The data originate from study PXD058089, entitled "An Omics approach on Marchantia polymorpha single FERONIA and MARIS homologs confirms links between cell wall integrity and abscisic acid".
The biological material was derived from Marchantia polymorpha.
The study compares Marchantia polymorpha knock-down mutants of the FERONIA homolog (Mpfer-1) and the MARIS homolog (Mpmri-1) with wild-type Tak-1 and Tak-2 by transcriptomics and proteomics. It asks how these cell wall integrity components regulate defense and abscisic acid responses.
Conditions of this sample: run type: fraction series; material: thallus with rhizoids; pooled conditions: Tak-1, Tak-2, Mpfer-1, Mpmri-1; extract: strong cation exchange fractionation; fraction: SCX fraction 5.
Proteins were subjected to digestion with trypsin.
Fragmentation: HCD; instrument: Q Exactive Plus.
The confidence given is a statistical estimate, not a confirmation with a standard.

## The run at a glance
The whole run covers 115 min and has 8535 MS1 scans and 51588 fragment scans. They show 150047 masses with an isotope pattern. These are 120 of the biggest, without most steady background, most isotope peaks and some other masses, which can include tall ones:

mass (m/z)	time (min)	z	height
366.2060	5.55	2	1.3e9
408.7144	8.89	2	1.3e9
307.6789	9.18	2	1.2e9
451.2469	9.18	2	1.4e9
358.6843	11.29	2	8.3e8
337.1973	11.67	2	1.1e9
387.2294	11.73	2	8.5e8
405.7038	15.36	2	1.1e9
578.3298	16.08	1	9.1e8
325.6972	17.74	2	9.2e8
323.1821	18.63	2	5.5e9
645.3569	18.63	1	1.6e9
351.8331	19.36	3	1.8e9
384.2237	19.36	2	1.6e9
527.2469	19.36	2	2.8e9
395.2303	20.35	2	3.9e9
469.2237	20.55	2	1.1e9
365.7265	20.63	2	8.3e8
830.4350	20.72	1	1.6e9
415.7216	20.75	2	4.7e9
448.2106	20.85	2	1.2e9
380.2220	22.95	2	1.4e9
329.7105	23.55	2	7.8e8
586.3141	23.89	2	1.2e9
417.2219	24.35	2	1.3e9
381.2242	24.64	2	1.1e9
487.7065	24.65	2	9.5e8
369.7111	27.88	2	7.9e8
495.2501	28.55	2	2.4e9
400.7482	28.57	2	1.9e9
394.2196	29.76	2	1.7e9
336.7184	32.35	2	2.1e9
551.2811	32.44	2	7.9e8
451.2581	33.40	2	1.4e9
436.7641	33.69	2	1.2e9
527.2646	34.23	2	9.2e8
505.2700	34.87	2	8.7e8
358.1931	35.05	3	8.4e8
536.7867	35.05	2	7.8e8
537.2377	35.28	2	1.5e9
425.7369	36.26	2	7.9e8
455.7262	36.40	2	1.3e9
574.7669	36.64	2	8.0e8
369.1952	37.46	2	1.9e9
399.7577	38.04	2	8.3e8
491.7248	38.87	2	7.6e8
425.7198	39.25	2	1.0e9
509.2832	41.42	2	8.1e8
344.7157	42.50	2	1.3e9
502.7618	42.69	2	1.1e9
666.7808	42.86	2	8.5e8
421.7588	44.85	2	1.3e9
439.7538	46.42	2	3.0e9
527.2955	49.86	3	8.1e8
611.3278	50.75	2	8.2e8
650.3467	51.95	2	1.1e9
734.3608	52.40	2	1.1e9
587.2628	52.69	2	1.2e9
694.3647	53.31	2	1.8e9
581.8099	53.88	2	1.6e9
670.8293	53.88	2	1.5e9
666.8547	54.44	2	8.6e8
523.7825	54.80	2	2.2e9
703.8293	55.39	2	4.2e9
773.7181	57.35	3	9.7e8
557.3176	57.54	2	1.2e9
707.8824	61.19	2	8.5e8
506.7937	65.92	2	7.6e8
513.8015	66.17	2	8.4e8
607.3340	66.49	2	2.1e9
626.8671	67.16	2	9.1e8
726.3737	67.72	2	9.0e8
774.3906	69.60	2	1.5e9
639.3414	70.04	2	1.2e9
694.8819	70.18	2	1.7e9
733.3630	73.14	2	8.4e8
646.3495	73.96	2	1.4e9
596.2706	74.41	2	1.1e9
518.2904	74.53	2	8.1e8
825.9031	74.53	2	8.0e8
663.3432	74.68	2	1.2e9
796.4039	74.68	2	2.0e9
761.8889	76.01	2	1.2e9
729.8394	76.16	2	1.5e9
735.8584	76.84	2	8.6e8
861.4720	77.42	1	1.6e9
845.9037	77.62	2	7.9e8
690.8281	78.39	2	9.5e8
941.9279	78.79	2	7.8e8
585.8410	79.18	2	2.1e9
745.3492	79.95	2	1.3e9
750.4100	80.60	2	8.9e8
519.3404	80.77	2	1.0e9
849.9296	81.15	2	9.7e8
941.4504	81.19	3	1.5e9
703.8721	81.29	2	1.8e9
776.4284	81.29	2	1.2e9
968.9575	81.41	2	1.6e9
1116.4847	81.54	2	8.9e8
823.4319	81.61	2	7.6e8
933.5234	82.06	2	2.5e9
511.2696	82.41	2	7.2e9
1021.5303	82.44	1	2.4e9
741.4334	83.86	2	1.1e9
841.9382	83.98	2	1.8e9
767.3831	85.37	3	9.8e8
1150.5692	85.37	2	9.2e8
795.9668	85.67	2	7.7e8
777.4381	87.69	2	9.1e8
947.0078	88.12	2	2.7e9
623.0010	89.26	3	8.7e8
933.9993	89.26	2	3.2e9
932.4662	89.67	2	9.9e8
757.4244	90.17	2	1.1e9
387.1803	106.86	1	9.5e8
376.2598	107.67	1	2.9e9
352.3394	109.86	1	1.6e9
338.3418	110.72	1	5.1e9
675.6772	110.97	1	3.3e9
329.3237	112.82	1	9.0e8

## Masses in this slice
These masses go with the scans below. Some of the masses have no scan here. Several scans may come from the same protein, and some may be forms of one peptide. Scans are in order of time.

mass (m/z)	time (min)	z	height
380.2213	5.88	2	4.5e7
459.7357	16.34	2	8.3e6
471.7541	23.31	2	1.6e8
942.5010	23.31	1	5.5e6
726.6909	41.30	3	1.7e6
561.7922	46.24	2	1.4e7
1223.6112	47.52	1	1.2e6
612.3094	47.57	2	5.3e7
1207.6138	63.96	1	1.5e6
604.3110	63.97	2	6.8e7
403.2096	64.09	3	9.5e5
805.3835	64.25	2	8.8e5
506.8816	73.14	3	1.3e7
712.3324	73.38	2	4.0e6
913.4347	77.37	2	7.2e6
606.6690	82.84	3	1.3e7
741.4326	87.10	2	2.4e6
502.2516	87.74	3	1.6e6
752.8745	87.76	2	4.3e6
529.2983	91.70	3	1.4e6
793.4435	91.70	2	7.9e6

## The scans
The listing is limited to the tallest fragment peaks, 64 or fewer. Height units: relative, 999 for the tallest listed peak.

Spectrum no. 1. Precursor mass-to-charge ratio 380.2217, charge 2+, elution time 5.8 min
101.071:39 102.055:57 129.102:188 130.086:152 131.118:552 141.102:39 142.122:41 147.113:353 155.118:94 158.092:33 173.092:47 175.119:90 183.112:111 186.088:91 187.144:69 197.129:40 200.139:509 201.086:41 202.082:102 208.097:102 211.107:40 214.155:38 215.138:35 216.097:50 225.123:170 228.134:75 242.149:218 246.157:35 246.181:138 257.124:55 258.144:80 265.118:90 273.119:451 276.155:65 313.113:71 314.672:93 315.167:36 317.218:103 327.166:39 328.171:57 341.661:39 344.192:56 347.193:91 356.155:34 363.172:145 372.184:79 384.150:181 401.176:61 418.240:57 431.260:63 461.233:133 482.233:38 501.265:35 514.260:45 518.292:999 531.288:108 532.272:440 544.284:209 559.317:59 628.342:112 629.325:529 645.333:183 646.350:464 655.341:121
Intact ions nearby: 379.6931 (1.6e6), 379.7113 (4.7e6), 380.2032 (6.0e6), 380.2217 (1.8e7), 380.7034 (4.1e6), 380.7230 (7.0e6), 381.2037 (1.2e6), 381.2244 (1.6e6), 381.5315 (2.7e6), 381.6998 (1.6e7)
Best match: LQSNAVK
Certainty: almost certain
Assigned peaks: y1 = 147.113 | y2 = 246.181 | y3 = 317.218 | y4 = 431.260 | y5 = 518.292 | y6 = 646.350 | b2 = 242.149 | b5 = 514.260 | y1-H2O = 129.102 | y1-NH3 = 130.086 | y5-NH3 = 501.265 | y6-H2O = 628.342 | y6-NH3 = 629.325 | y6-H2O^2+ = 314.672 | y6-NH3^2+ = 315.167 | b2-NH3 = 225.123 | a2 = 214.155 | int SNA = 273.119 | int QSNA = 401.176 | Q immonium = 101.071

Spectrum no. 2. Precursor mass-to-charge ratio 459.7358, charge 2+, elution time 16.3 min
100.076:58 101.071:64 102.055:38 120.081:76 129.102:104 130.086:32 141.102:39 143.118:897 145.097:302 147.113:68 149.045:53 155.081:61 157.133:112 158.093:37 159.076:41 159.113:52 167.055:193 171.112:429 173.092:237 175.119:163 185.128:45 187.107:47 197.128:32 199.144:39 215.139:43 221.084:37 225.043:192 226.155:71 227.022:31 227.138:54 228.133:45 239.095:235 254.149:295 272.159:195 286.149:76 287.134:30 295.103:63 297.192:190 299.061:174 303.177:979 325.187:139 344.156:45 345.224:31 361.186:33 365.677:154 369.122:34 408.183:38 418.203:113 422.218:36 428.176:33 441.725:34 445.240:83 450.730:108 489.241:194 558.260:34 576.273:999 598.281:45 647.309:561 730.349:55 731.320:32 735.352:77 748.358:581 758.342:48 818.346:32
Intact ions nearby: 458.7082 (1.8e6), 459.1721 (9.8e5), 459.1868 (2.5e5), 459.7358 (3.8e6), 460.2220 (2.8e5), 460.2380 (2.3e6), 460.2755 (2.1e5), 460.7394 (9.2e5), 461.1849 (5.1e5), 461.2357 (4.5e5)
Best match: GLTASADQR
Certainty: almost certain
Assigned peaks: y1 = 175.119 | y2 = 303.177 | y3 = 418.203 | y4 = 489.241 | y5 = 576.273 | y6 = 647.309 | y7 = 748.358 | b2 = 171.112 | b3 = 272.159 | y1-NH3 = 158.093 | y2-NH3 = 286.149 | y5-H2O = 558.260 | y7-H2O = 730.349 | y7-H2O^2+ = 365.677 | y8-H2O^2+ = 422.218 | b3-H2O = 254.149 | b4-H2O = 325.187 | b7-H2O = 598.281 | a2 = 143.118 | parent-H2O^2+ = 450.730 | int TA-CO = 145.097 | int TA-H2O = 155.081 | int AS = 159.076 | int TA = 173.092 | int LT-H2O = 197.128 | int LT = 215.139 | Q immonium = 101.071

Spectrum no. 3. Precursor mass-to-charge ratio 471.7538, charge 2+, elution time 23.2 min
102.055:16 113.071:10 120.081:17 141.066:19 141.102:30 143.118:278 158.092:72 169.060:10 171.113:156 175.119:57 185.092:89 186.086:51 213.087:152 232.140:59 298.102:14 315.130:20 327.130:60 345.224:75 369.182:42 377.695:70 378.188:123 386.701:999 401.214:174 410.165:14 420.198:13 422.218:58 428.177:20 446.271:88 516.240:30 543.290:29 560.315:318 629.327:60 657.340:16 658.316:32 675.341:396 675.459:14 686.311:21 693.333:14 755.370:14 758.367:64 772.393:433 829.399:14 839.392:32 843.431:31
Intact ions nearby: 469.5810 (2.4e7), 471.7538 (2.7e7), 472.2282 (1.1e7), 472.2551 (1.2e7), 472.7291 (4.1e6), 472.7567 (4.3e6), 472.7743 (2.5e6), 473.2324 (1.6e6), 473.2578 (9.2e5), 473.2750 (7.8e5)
Best match: VAPDNTIGR
Certainty: almost certain
Assigned peaks: y1 = 175.119 | y2 = 232.140 | y3 = 345.224 | y4 = 446.271 | y5 = 560.315 | y6 = 675.341 | y7 = 772.393 | y7^2+ = 386.701 | y8 = 843.431 | y8^2+ = 422.218 | b2 = 171.113 | y1-NH3 = 158.092 | y5-NH3 = 543.290 | y6-NH3 = 658.316 | y7-NH3 = 755.370 | y7-H2O^2+ = 377.695 | y7-NH3^2+ = 378.188 | a2 = 143.118 | int PD-CO = 185.092 | int PD = 213.087 | int PDN = 327.130 | int PDNT = 428.177
Looks chimeric with: NAELDPER (2+, m/z 472.23): b2 = 186.086 | b3 = 315.130 | y3 = 401.214 | y4 = 516.240 | y5 = 629.327 | y6 = 758.367 | y7 = 829.399

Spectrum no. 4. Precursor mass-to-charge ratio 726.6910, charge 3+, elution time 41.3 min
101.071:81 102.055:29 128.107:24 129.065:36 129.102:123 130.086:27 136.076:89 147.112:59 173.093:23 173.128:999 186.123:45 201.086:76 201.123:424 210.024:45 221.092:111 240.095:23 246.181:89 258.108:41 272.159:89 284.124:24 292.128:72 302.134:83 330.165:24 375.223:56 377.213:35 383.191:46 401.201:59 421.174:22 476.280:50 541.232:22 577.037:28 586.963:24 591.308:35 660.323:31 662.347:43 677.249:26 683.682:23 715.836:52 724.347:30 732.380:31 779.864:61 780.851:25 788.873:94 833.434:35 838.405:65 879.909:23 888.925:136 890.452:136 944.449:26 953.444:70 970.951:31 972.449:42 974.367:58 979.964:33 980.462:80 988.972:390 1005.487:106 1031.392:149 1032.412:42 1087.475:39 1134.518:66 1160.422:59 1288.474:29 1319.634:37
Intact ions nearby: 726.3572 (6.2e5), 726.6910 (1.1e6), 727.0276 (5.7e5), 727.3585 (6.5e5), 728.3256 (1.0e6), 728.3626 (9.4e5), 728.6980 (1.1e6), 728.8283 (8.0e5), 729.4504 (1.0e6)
Best match: TVAETVEQGKEN(+0.98)GTGSNVEVK picked at isotope +1
Certainty: highly likely
Assigned peaks: y1 = 147.112 | y2 = 246.181 | y3 = 375.223 | y7 = 732.380 | y8 = 833.434 | y9 = 890.452 | y10 = 1005.487 | y11 = 1134.518 | y13 = 1319.634 | y13^2+ = 660.323 | y14^2+ = 724.347 | y15^2+ = 788.873 | y16^2+ = 838.405 | y17^2+ = 888.925 | y18^2+ = 953.444 | y19^2+ = 988.972 | b2 = 201.123 | b3 = 272.159 | b4 = 401.201 | y1-H2O = 129.102 | y1-NH3 = 130.086 | y14-NH3^2+ = 715.836 | y15-H2O^2+ = 779.864 | y18-H2O^2+ = 944.449 | y19-H2O^2+ = 979.964 | y19-NH3^2+ = 980.462 | b4-H2O = 383.191 | a2 = 173.128 | int AE-CO = 173.093 | int GK = 186.123 | int AE = 201.086 | int EQ-H2O = 240.095 | int EQ = 258.108 | int AET-H2O = 284.124 | int AET = 302.134 | int ETV = 330.165 | Q immonium = 101.071 | E immonium = 102.055

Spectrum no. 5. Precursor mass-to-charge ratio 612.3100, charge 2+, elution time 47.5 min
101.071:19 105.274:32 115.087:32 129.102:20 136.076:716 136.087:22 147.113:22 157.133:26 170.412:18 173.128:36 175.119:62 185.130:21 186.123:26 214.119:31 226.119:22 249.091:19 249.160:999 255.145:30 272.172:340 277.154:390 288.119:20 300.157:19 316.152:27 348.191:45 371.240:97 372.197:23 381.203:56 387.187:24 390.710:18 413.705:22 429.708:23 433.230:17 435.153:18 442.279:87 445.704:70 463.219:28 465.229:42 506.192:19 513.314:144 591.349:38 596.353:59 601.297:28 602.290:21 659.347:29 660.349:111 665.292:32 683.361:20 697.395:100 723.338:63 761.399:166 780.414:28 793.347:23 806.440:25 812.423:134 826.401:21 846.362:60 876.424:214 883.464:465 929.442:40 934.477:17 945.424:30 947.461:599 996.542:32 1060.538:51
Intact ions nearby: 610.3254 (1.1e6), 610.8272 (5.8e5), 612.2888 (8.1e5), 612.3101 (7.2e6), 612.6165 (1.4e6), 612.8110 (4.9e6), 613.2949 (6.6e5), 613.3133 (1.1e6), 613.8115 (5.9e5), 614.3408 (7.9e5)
Best match: YLADTM(+15.99)AAVPR
Certainty: almost certain
Assigned peaks: y1 = 175.119 | y2 = 272.172 | y3 = 371.240 | y4 = 442.279 | y5 = 513.314 | y6 = 660.349 | y7 = 761.399 | y7^2+ = 381.203 | y8 = 876.424 | y9 = 947.461 | y10 = 1060.538 | b2 = 277.154 | b3 = 348.191 | b4 = 463.219 | y2-NH3 = 255.145 | y6-CH4SO = 596.353 | y7-CH4SO = 697.395 | y7-H2O^2+ = 372.197 | y8-CH4SO = 812.423 | y8-H2O^2+ = 429.708 | y9-CH4SO = 883.464 | y9-H2O^2+ = 465.229 | y10-CH4SO = 996.542 | a2 = 249.160 | int LA-CO = 157.133 | int LA = 185.130 | int TM(+15.99) = 249.091 | int ADT = 288.119 | int LAD = 300.157 | int ADTM(+15.99) = 435.153 | Y immonium = 136.076

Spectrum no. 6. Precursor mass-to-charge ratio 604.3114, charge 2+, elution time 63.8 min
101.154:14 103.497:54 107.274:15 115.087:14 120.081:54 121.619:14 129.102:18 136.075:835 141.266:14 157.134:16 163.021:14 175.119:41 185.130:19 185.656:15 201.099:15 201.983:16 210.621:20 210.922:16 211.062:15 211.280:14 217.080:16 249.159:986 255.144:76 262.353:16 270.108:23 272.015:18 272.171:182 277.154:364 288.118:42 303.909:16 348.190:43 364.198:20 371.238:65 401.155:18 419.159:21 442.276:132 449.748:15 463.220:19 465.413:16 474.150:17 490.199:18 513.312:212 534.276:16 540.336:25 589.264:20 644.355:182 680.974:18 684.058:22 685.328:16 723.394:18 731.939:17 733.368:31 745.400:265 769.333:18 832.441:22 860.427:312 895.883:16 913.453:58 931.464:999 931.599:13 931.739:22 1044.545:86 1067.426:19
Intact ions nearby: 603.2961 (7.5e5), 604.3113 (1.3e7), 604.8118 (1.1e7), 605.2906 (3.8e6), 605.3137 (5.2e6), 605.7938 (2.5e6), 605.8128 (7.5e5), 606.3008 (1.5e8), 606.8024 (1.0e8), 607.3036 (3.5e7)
Relative to scan 5, the neutral mass is about 16.00 Da lighter. The peaks in common include that scan's b2, b3, b4, y1, y2, y3, y4 and y5. Moved by the same mass: that scan's y6 to 644.355, y7 to 745.400, y8 to 860.427, y9 to 931.464, y10 to 1044.545.
Best match: YLADTMAAVPR
Certainty: almost certain
Assigned peaks: y1 = 175.119 | y2 = 272.171 | y3 = 371.238 | y4 = 442.276 | y5 = 513.312 | y6 = 644.355 | y7 = 745.400 | y8 = 860.427 | y9 = 931.464 | y10 = 1044.545 | b2 = 277.154 | b3 = 348.190 | b4 = 463.220 | y2-NH3 = 255.144 | y7-H2O^2+ = 364.198 | y9-H2O = 913.453 | a2 = 249.159 | int DT = 217.080 | int ADT-H2O = 270.108 | int ADT = 288.118 | int ADTM = 419.159 | Y immonium = 136.075

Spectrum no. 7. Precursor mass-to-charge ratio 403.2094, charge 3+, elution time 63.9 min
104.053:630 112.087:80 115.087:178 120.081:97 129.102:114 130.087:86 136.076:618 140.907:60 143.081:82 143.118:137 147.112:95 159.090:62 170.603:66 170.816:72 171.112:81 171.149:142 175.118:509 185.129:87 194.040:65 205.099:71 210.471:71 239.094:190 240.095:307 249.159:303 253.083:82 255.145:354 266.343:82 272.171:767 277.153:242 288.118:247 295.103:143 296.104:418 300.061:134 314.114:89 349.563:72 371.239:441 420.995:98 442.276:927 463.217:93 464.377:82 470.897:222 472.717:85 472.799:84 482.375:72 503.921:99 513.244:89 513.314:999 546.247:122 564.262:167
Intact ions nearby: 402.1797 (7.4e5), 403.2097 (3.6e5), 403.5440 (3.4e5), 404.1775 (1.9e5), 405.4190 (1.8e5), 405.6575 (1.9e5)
Same neutral mass as scan 6, at another charge and at about the same time. Shared peaks include scan 6's b2, b4, y1, y2, y3, y4 and y5.
Best match: YLADTMAAVPR
Certainty: almost certain
Assigned peaks: y1 = 175.118 | y2 = 272.171 | y3 = 371.239 | y4 = 442.276 | y5 = 513.314 | b2 = 277.153 | b4 = 463.217 | b5 = 564.262 | y2-NH3 = 255.145 | a2 = 249.159 | int AA-CO = 115.087 | int AA = 143.081 | int AV-CO = 143.118 | int AV = 171.112 | int LA = 185.129 | int ADT = 288.118 | M immonium = 104.053 | R-NH3 immonium = 112.087 | Y immonium = 136.076

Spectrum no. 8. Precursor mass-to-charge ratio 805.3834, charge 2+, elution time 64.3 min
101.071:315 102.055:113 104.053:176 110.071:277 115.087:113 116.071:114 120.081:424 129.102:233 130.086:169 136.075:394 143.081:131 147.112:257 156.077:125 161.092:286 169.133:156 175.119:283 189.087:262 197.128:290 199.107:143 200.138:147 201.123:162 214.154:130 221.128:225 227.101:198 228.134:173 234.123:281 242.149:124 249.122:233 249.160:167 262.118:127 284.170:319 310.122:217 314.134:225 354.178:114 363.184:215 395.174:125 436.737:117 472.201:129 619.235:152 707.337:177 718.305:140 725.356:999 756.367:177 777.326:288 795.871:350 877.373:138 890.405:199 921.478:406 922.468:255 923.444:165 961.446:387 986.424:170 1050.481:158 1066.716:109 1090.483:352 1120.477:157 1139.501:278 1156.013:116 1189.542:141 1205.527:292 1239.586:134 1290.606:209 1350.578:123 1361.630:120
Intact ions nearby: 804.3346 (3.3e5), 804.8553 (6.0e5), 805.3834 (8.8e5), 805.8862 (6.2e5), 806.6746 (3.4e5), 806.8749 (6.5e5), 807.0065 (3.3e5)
Best match: TFATVEAIC(+57.02)EQQGR
Certainty: almost certain
Assigned peaks: y1 = 175.119 | y6 = 777.326 | y7 = 890.405 | y8 = 961.446 | y9 = 1090.483 | y10 = 1189.542 | y11 = 1290.606 | y12 = 1361.630 | b2 = 249.122 | a2 = 221.128 | Q immonium = 101.071 | E immonium = 102.055 | F immonium = 120.081

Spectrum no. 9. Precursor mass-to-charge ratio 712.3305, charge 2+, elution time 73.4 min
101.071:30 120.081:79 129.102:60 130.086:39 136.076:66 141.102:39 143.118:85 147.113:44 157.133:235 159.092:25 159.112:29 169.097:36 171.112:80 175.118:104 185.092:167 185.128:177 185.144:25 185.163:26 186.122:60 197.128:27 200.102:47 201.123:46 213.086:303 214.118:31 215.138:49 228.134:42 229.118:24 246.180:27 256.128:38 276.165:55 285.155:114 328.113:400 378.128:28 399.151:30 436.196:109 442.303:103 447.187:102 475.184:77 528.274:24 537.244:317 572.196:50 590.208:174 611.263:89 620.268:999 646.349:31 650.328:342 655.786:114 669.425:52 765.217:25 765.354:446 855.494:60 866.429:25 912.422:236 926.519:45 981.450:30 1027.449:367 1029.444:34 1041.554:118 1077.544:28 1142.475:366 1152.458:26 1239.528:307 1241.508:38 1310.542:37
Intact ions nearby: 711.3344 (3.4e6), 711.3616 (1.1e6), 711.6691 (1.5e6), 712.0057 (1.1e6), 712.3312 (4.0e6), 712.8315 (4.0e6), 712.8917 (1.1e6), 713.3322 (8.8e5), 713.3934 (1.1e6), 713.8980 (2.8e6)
Best match: IAPDDFDLTC(+57.02)TR
Certainty: almost certain
Assigned peaks: y1 = 175.118 | y2 = 276.165 | y3 = 436.196 | y4 = 537.244 | y5 = 650.328 | y6 = 765.354 | y7 = 912.422 | y8 = 1027.449 | y9 = 1142.475 | y10 = 1239.528 | y10^2+ = 620.268 | y11^2+ = 655.786 | b2 = 185.128 | y10-H2O^2+ = 611.263 | a2 = 157.133 | int AP-CO = 141.102 | int AP = 169.097 | int PD-CO = 185.092 | int LT-H2O = 197.128 | int DL-CO = 201.123 | int PD = 213.086 | int LT = 215.138 | int DL = 229.118 | int PDD = 328.113 | int DDF = 378.128 | int APDD = 399.151 | int PDDF = 475.184 | int PDDFD = 590.208 | F immonium = 120.081

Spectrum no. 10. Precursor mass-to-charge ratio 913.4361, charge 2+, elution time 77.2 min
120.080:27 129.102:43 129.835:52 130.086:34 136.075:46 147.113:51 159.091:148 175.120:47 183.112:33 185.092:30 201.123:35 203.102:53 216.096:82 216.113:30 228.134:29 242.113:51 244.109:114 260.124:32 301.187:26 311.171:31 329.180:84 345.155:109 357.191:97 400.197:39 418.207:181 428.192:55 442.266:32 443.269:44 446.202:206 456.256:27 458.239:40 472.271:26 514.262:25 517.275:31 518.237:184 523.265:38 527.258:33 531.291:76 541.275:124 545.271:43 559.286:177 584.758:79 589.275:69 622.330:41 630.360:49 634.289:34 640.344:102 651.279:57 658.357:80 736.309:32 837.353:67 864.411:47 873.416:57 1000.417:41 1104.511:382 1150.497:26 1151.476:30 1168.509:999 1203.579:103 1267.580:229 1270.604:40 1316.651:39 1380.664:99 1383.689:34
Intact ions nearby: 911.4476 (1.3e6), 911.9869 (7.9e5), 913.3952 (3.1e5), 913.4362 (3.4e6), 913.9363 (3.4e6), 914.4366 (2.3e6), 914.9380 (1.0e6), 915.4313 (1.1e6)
Best match: TTGWIVPAYTM(+15.99)APNC(+57.02)K
Certainty: almost certain
Assigned peaks: y1 = 147.113 | y4 = 518.237 | y5 = 589.275 | y6 = 736.309 | y7 = 837.353 | y8 = 1000.417 | y10 = 1168.509 | y10^2+ = 584.758 | y11 = 1267.580 | y11^2+ = 634.289 | y12 = 1380.664 | b2 = 203.102 | b3 = 260.124 | b4 = 446.202 | b5 = 559.286 | b6 = 658.357 | y1-H2O = 129.102 | y1-NH3 = 130.086 | y10-CH4SO = 1104.511 | y10-H2O = 1150.497 | y10-NH3 = 1151.476 | y11-CH4SO = 1203.579 | b2-H2O = 185.092 | b3-H2O = 242.113 | b4-H2O = 428.192 | b5-H2O = 541.275 | b6-H2O = 640.344 | a4 = 418.207 | a5 = 531.291 | a6 = 630.360 | int GW-CO = 216.113 | int GW = 244.109 | int TGW = 345.155 | int GWI = 357.191 | int GWIV = 456.256 | int TGWI = 458.239 | int PAYTM(+15.99)A = 651.279 | Y immonium = 136.075 | W immonium = 159.091

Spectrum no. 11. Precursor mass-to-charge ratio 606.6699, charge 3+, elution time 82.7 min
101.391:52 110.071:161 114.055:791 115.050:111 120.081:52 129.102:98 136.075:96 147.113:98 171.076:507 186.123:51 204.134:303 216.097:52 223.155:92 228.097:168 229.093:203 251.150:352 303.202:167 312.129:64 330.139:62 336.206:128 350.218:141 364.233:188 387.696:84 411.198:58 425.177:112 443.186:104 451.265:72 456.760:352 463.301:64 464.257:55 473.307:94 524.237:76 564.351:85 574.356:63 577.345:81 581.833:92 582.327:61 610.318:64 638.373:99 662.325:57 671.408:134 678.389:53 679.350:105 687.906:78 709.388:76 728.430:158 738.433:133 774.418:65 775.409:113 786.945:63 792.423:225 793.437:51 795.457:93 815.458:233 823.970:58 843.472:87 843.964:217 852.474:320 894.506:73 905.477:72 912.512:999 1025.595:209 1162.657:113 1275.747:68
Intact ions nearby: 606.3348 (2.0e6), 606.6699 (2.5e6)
Best match: (+43.01)-AGGNTVLHLPSGPTGLVGK
Certainty: highly likely
Assigned peaks: y1 = 147.113 | y2 = 204.134 | y3 = 303.202 | y5 = 473.307 | y6 = 574.356 | y7 = 671.408 | y7^2+ = 336.206 | y8 = 728.430 | y9 = 815.458 | y10 = 912.512 | y10^2+ = 456.760 | y11 = 1025.595 | y12 = 1162.657 | y12^2+ = 581.833 | y13 = 1275.747 | y13^2+ = 638.373 | y14^2+ = 687.906 | y15^2+ = 738.433 | y16^2+ = 795.457 | y17^2+ = 823.970 | y18^2+ = 852.474 | b1 = 115.050 | b3 = 229.093 | y1-H2O = 129.102 | y2-H2O = 186.123 | y10-H2O = 894.506 | y16-NH3^2+ = 786.945 | y18-H2O^2+ = 843.472 | y18-NH3^2+ = 843.964 | int NT = 216.097 | int LH-CO = 223.155 | int LH = 251.150 | int GGNT = 330.139 | int VLH = 350.218 | int LHL = 364.233 | int TVLH = 451.265 | int VLHL = 463.301 | H immonium = 110.071

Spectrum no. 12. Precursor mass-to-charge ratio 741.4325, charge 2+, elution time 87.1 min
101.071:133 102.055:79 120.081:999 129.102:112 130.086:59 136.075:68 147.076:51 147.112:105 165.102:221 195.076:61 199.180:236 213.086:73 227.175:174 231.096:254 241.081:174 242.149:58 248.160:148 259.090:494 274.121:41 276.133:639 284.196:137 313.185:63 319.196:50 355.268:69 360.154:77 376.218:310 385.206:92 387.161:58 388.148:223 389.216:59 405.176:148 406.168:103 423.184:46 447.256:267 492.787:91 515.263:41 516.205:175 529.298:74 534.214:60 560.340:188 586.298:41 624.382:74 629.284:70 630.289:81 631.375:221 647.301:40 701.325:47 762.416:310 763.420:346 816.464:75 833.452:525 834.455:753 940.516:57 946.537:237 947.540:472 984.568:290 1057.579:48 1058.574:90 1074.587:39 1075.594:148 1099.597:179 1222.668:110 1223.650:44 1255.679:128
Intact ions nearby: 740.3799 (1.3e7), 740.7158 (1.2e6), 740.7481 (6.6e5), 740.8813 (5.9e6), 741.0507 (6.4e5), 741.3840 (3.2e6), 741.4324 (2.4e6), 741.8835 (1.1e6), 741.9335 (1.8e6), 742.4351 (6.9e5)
Best match: ILGVDPASGLEVALK
Certainty: highly likely
Assigned peaks: y1 = 147.112 | y10 = 984.568 | y10^2+ = 492.787 | y11 = 1099.597 | y13 = 1255.679 | b2 = 227.175 | b3 = 284.196 | b13 = 1222.668 | y1-H2O = 129.102 | y1-NH3 = 130.086 | a2 = 199.180 | E immonium = 102.055
Looks chimeric with: EEFQLAMALAGATK (2+, m/z 740.38): y2 = 248.160 | b2 = 259.090 | y3 = 319.196 | y4 = 376.218 | y5 = 447.256 | y6 = 560.340 | y7 = 631.375 | b5 = 647.301 | y8 = 762.416 | y9 = 833.452 | y10 = 946.537

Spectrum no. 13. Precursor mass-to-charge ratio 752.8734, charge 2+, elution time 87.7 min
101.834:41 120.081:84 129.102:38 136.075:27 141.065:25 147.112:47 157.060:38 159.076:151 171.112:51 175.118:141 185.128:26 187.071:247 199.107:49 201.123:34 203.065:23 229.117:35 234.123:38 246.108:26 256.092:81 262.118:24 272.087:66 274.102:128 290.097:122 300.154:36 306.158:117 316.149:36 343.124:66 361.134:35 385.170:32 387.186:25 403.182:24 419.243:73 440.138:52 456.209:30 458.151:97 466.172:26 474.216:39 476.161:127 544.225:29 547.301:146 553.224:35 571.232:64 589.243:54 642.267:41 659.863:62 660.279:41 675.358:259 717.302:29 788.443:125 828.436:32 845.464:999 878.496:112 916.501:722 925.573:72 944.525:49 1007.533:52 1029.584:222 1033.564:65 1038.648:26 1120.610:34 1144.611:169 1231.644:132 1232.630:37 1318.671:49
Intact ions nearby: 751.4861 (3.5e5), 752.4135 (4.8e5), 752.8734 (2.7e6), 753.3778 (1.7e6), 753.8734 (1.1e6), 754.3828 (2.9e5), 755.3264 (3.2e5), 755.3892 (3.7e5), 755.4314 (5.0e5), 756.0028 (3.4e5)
Best match: DASSDLAGLQQLMR
Certainty: almost certain
Assigned peaks: y1 = 175.118 | y2 = 306.158 | y3 = 419.243 | y4 = 547.301 | y5 = 675.358 | y6 = 788.443 | y7 = 845.464 | y8 = 916.501 | y9 = 1029.584 | y10 = 1144.611 | y11 = 1231.644 | y12 = 1318.671 | b2 = 187.071 | b3 = 274.102 | b4 = 361.134 | b5 = 476.161 | b6 = 589.243 | b7 = 660.279 | b8 = 717.302 | y7-NH3 = 828.436 | b3-H2O = 256.092 | b4-H2O = 343.124 | b5-H2O = 458.151 | b6-H2O = 571.232 | b7-H2O = 642.267 | a2 = 159.076 | a3 = 246.108 | int GL = 171.112 | int LA = 185.128 | int DL-CO = 201.123 | int SD = 203.065 | int DL = 229.117 | int SSD-H2O = 272.087 | int SSD = 290.097 | int DLA = 300.154 | int SDL = 316.149 | int SDLA = 387.186 | int SSDL = 403.182

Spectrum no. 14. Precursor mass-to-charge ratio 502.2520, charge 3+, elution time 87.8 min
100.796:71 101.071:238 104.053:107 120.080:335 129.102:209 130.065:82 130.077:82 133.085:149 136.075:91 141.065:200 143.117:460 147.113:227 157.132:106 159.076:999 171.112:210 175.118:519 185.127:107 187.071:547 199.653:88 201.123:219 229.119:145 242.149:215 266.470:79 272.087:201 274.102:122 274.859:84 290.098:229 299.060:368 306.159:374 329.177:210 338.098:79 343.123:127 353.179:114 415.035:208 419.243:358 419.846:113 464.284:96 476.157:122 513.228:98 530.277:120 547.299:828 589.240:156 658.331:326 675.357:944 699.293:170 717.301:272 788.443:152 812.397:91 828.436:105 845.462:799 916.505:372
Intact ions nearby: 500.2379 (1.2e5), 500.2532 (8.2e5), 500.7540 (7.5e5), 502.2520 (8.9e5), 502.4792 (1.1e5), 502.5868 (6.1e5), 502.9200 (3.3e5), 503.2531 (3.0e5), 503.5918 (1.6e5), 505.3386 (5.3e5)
The same neutral mass as scan 13, in a different charge state and at about the same time. The peaks in common include scan 13's y1, y2, y3, y4, y5, y6, y7 and y8.
Best match: DASSDLAGLQQLMR
Certainty: almost certain
Assigned peaks: y1 = 175.118 | y2 = 306.159 | y3 = 419.243 | y4 = 547.299 | y5 = 675.357 | y6 = 788.443 | y7 = 845.462 | y8 = 916.505 | b2 = 187.071 | b3 = 274.102 | b5 = 476.157 | b6 = 589.240 | b8 = 717.301 | y4-NH3 = 530.277 | y5-NH3 = 658.331 | y7-NH3 = 828.436 | b4-H2O = 343.123 | b8-H2O = 699.293 | a2 = 159.076 | int GL-CO = 143.117 | int LA-CO = 157.132 | int GL = 171.112 | int LA = 185.127 | int DL-CO = 201.123 | int DL = 229.119 | int LQ = 242.149 | int SSD-H2O = 272.087 | int SSD = 290.098 | Q immonium = 101.071 | M immonium = 104.053

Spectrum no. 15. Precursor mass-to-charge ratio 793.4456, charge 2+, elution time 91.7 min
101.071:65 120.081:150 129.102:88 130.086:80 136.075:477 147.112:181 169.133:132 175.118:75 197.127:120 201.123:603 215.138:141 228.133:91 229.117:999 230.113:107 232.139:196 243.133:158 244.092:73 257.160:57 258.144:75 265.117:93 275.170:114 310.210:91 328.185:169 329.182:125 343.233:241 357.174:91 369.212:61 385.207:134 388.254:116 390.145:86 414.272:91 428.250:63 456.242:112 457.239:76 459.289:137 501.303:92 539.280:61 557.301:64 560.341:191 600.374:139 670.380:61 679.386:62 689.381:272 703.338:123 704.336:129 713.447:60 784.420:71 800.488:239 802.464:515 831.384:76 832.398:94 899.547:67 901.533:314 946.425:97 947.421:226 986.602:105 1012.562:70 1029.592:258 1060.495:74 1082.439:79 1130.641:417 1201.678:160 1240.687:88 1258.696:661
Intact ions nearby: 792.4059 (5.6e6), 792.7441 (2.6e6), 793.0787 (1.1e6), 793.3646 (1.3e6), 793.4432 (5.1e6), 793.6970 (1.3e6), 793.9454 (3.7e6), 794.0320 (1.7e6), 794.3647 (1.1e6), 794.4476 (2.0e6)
Best match: DLVGATQVLETALQK
Certainty: almost certain
Assigned peaks: y1 = 147.112 | y2 = 275.170 | y3 = 388.254 | y4 = 459.289 | y5 = 560.341 | y6 = 689.381 | y7 = 802.464 | y8 = 901.533 | y9 = 1029.592 | y10 = 1130.641 | y11 = 1201.678 | y12 = 1258.696 | y13^2+ = 679.386 | b2 = 229.117 | b3 = 328.185 | b4 = 385.207 | b5 = 456.242 | b8 = 784.420 | y1-H2O = 129.102 | y1-NH3 = 130.086 | y2-H2O = 257.160 | y2-NH3 = 258.144 | y9-NH3 = 1012.562 | y12-H2O = 1240.687 | y13-H2O^2+ = 670.380 | b6-H2O = 539.280 | a2 = 201.123 | a5 = 428.250 | int LE-CO = 215.138 | int QV = 228.133 | int TQ = 230.113 | int LE = 243.133 | int TQV = 329.182 | Q immonium = 101.071

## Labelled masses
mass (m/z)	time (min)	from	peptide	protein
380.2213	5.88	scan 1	LQSNAVK	Glutamate decarboxylase (A0AAF6B451)
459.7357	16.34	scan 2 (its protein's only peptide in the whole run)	GLTASADQR	Plastid lipid-associated protein/fibrillin conserved domain-containing protein (A0A176W316) (rests on one peptide)
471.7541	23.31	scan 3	VAPDNTIGR	Eukaryotic translation initiation factor 3 subunit F (A0A176VM70)
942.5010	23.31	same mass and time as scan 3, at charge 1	VAPDNTIGR	Eukaryotic translation initiation factor 3 subunit F (A0A176VM70)
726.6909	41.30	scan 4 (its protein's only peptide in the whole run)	TVAETVEQGKEN(+0.98)GTGSNVEVK picked at isotope +1	DNA topoisomerase (A0A2R6XBA7) (rests on one peptide)
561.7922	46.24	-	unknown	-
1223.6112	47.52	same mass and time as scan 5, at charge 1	YLADTM(+15.99)AAVPR	Eukaryotic translation initiation factor 3 subunit F (A0A176VM70)
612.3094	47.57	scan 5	YLADTM(+15.99)AAVPR	Eukaryotic translation initiation factor 3 subunit F (A0A176VM70)
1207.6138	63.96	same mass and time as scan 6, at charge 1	YLADTMAAVPR	Eukaryotic translation initiation factor 3 subunit F (A0A176VM70)
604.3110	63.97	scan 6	YLADTMAAVPR	Eukaryotic translation initiation factor 3 subunit F (A0A176VM70)
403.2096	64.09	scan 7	YLADTMAAVPR	Eukaryotic translation initiation factor 3 subunit F (A0A176VM70)
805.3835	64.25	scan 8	TFATVEAIC(+57.02)EQQGR	Trafficking protein particle complex subunit 12 (A0AAF6C155)
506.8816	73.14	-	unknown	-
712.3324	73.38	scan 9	IAPDDFDLTC(+57.02)TR	Trafficking protein particle complex subunit 12 (A0AAF6C155)
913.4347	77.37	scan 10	TTGWIVPAYTM(+15.99)APNC(+57.02)K	Glutamate decarboxylase (A0AAF6B451)
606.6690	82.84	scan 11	(+43.01)-AGGNTVLHLPSGPTGLVGK	Eukaryotic translation initiation factor 3 subunit F (A0A176VM70)
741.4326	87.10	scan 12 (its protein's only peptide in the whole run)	ILGVDPASGLEVALK	DNA topoisomerase (A0A2R6XBA7) (rests on one peptide)
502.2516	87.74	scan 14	DASSDLAGLQQLMR	Trafficking protein particle complex subunit 12 (A0AAF6C155)
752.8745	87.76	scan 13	DASSDLAGLQQLMR	Trafficking protein particle complex subunit 12 (A0AAF6C155)
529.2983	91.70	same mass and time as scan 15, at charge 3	DLVGATQVLETALQK	Trafficking protein particle complex subunit 12 (A0AAF6C155)
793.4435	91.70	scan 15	DLVGATQVLETALQK	Trafficking protein particle complex subunit 12 (A0AAF6C155)

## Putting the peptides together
- Scans 1 and 10: 2 peptides of Glutamate decarboxylase (Mp_3g23860, A0AAF6B451). These scans cover residues 400-415 and 447-453 of its 534 residues.
- Scans 3, 5, 6, 7 and 11: 3 peptides of Eukaryotic translation initiation factor 3 subunit F (AXG93_3719s1290, A0A176VM70). These scans cover residues 2-20 and 222-241 of its 285 residues.
- Scans 4 and 12: 2 peptides of DNA topoisomerase (MARPO_0025s0095, A0A2R6XBA7). These scans cover residues 945-959 and 1147-1167 of its 1203 residues.
- Scans 8, 9, 13, 14 and 15: 4 peptides of Trafficking protein particle complex subunit 12 (Mp_7g18580, A0AAF6C155). These scans cover residues 181-194, 471-484, 541-555 and 594-605 of its 606 residues.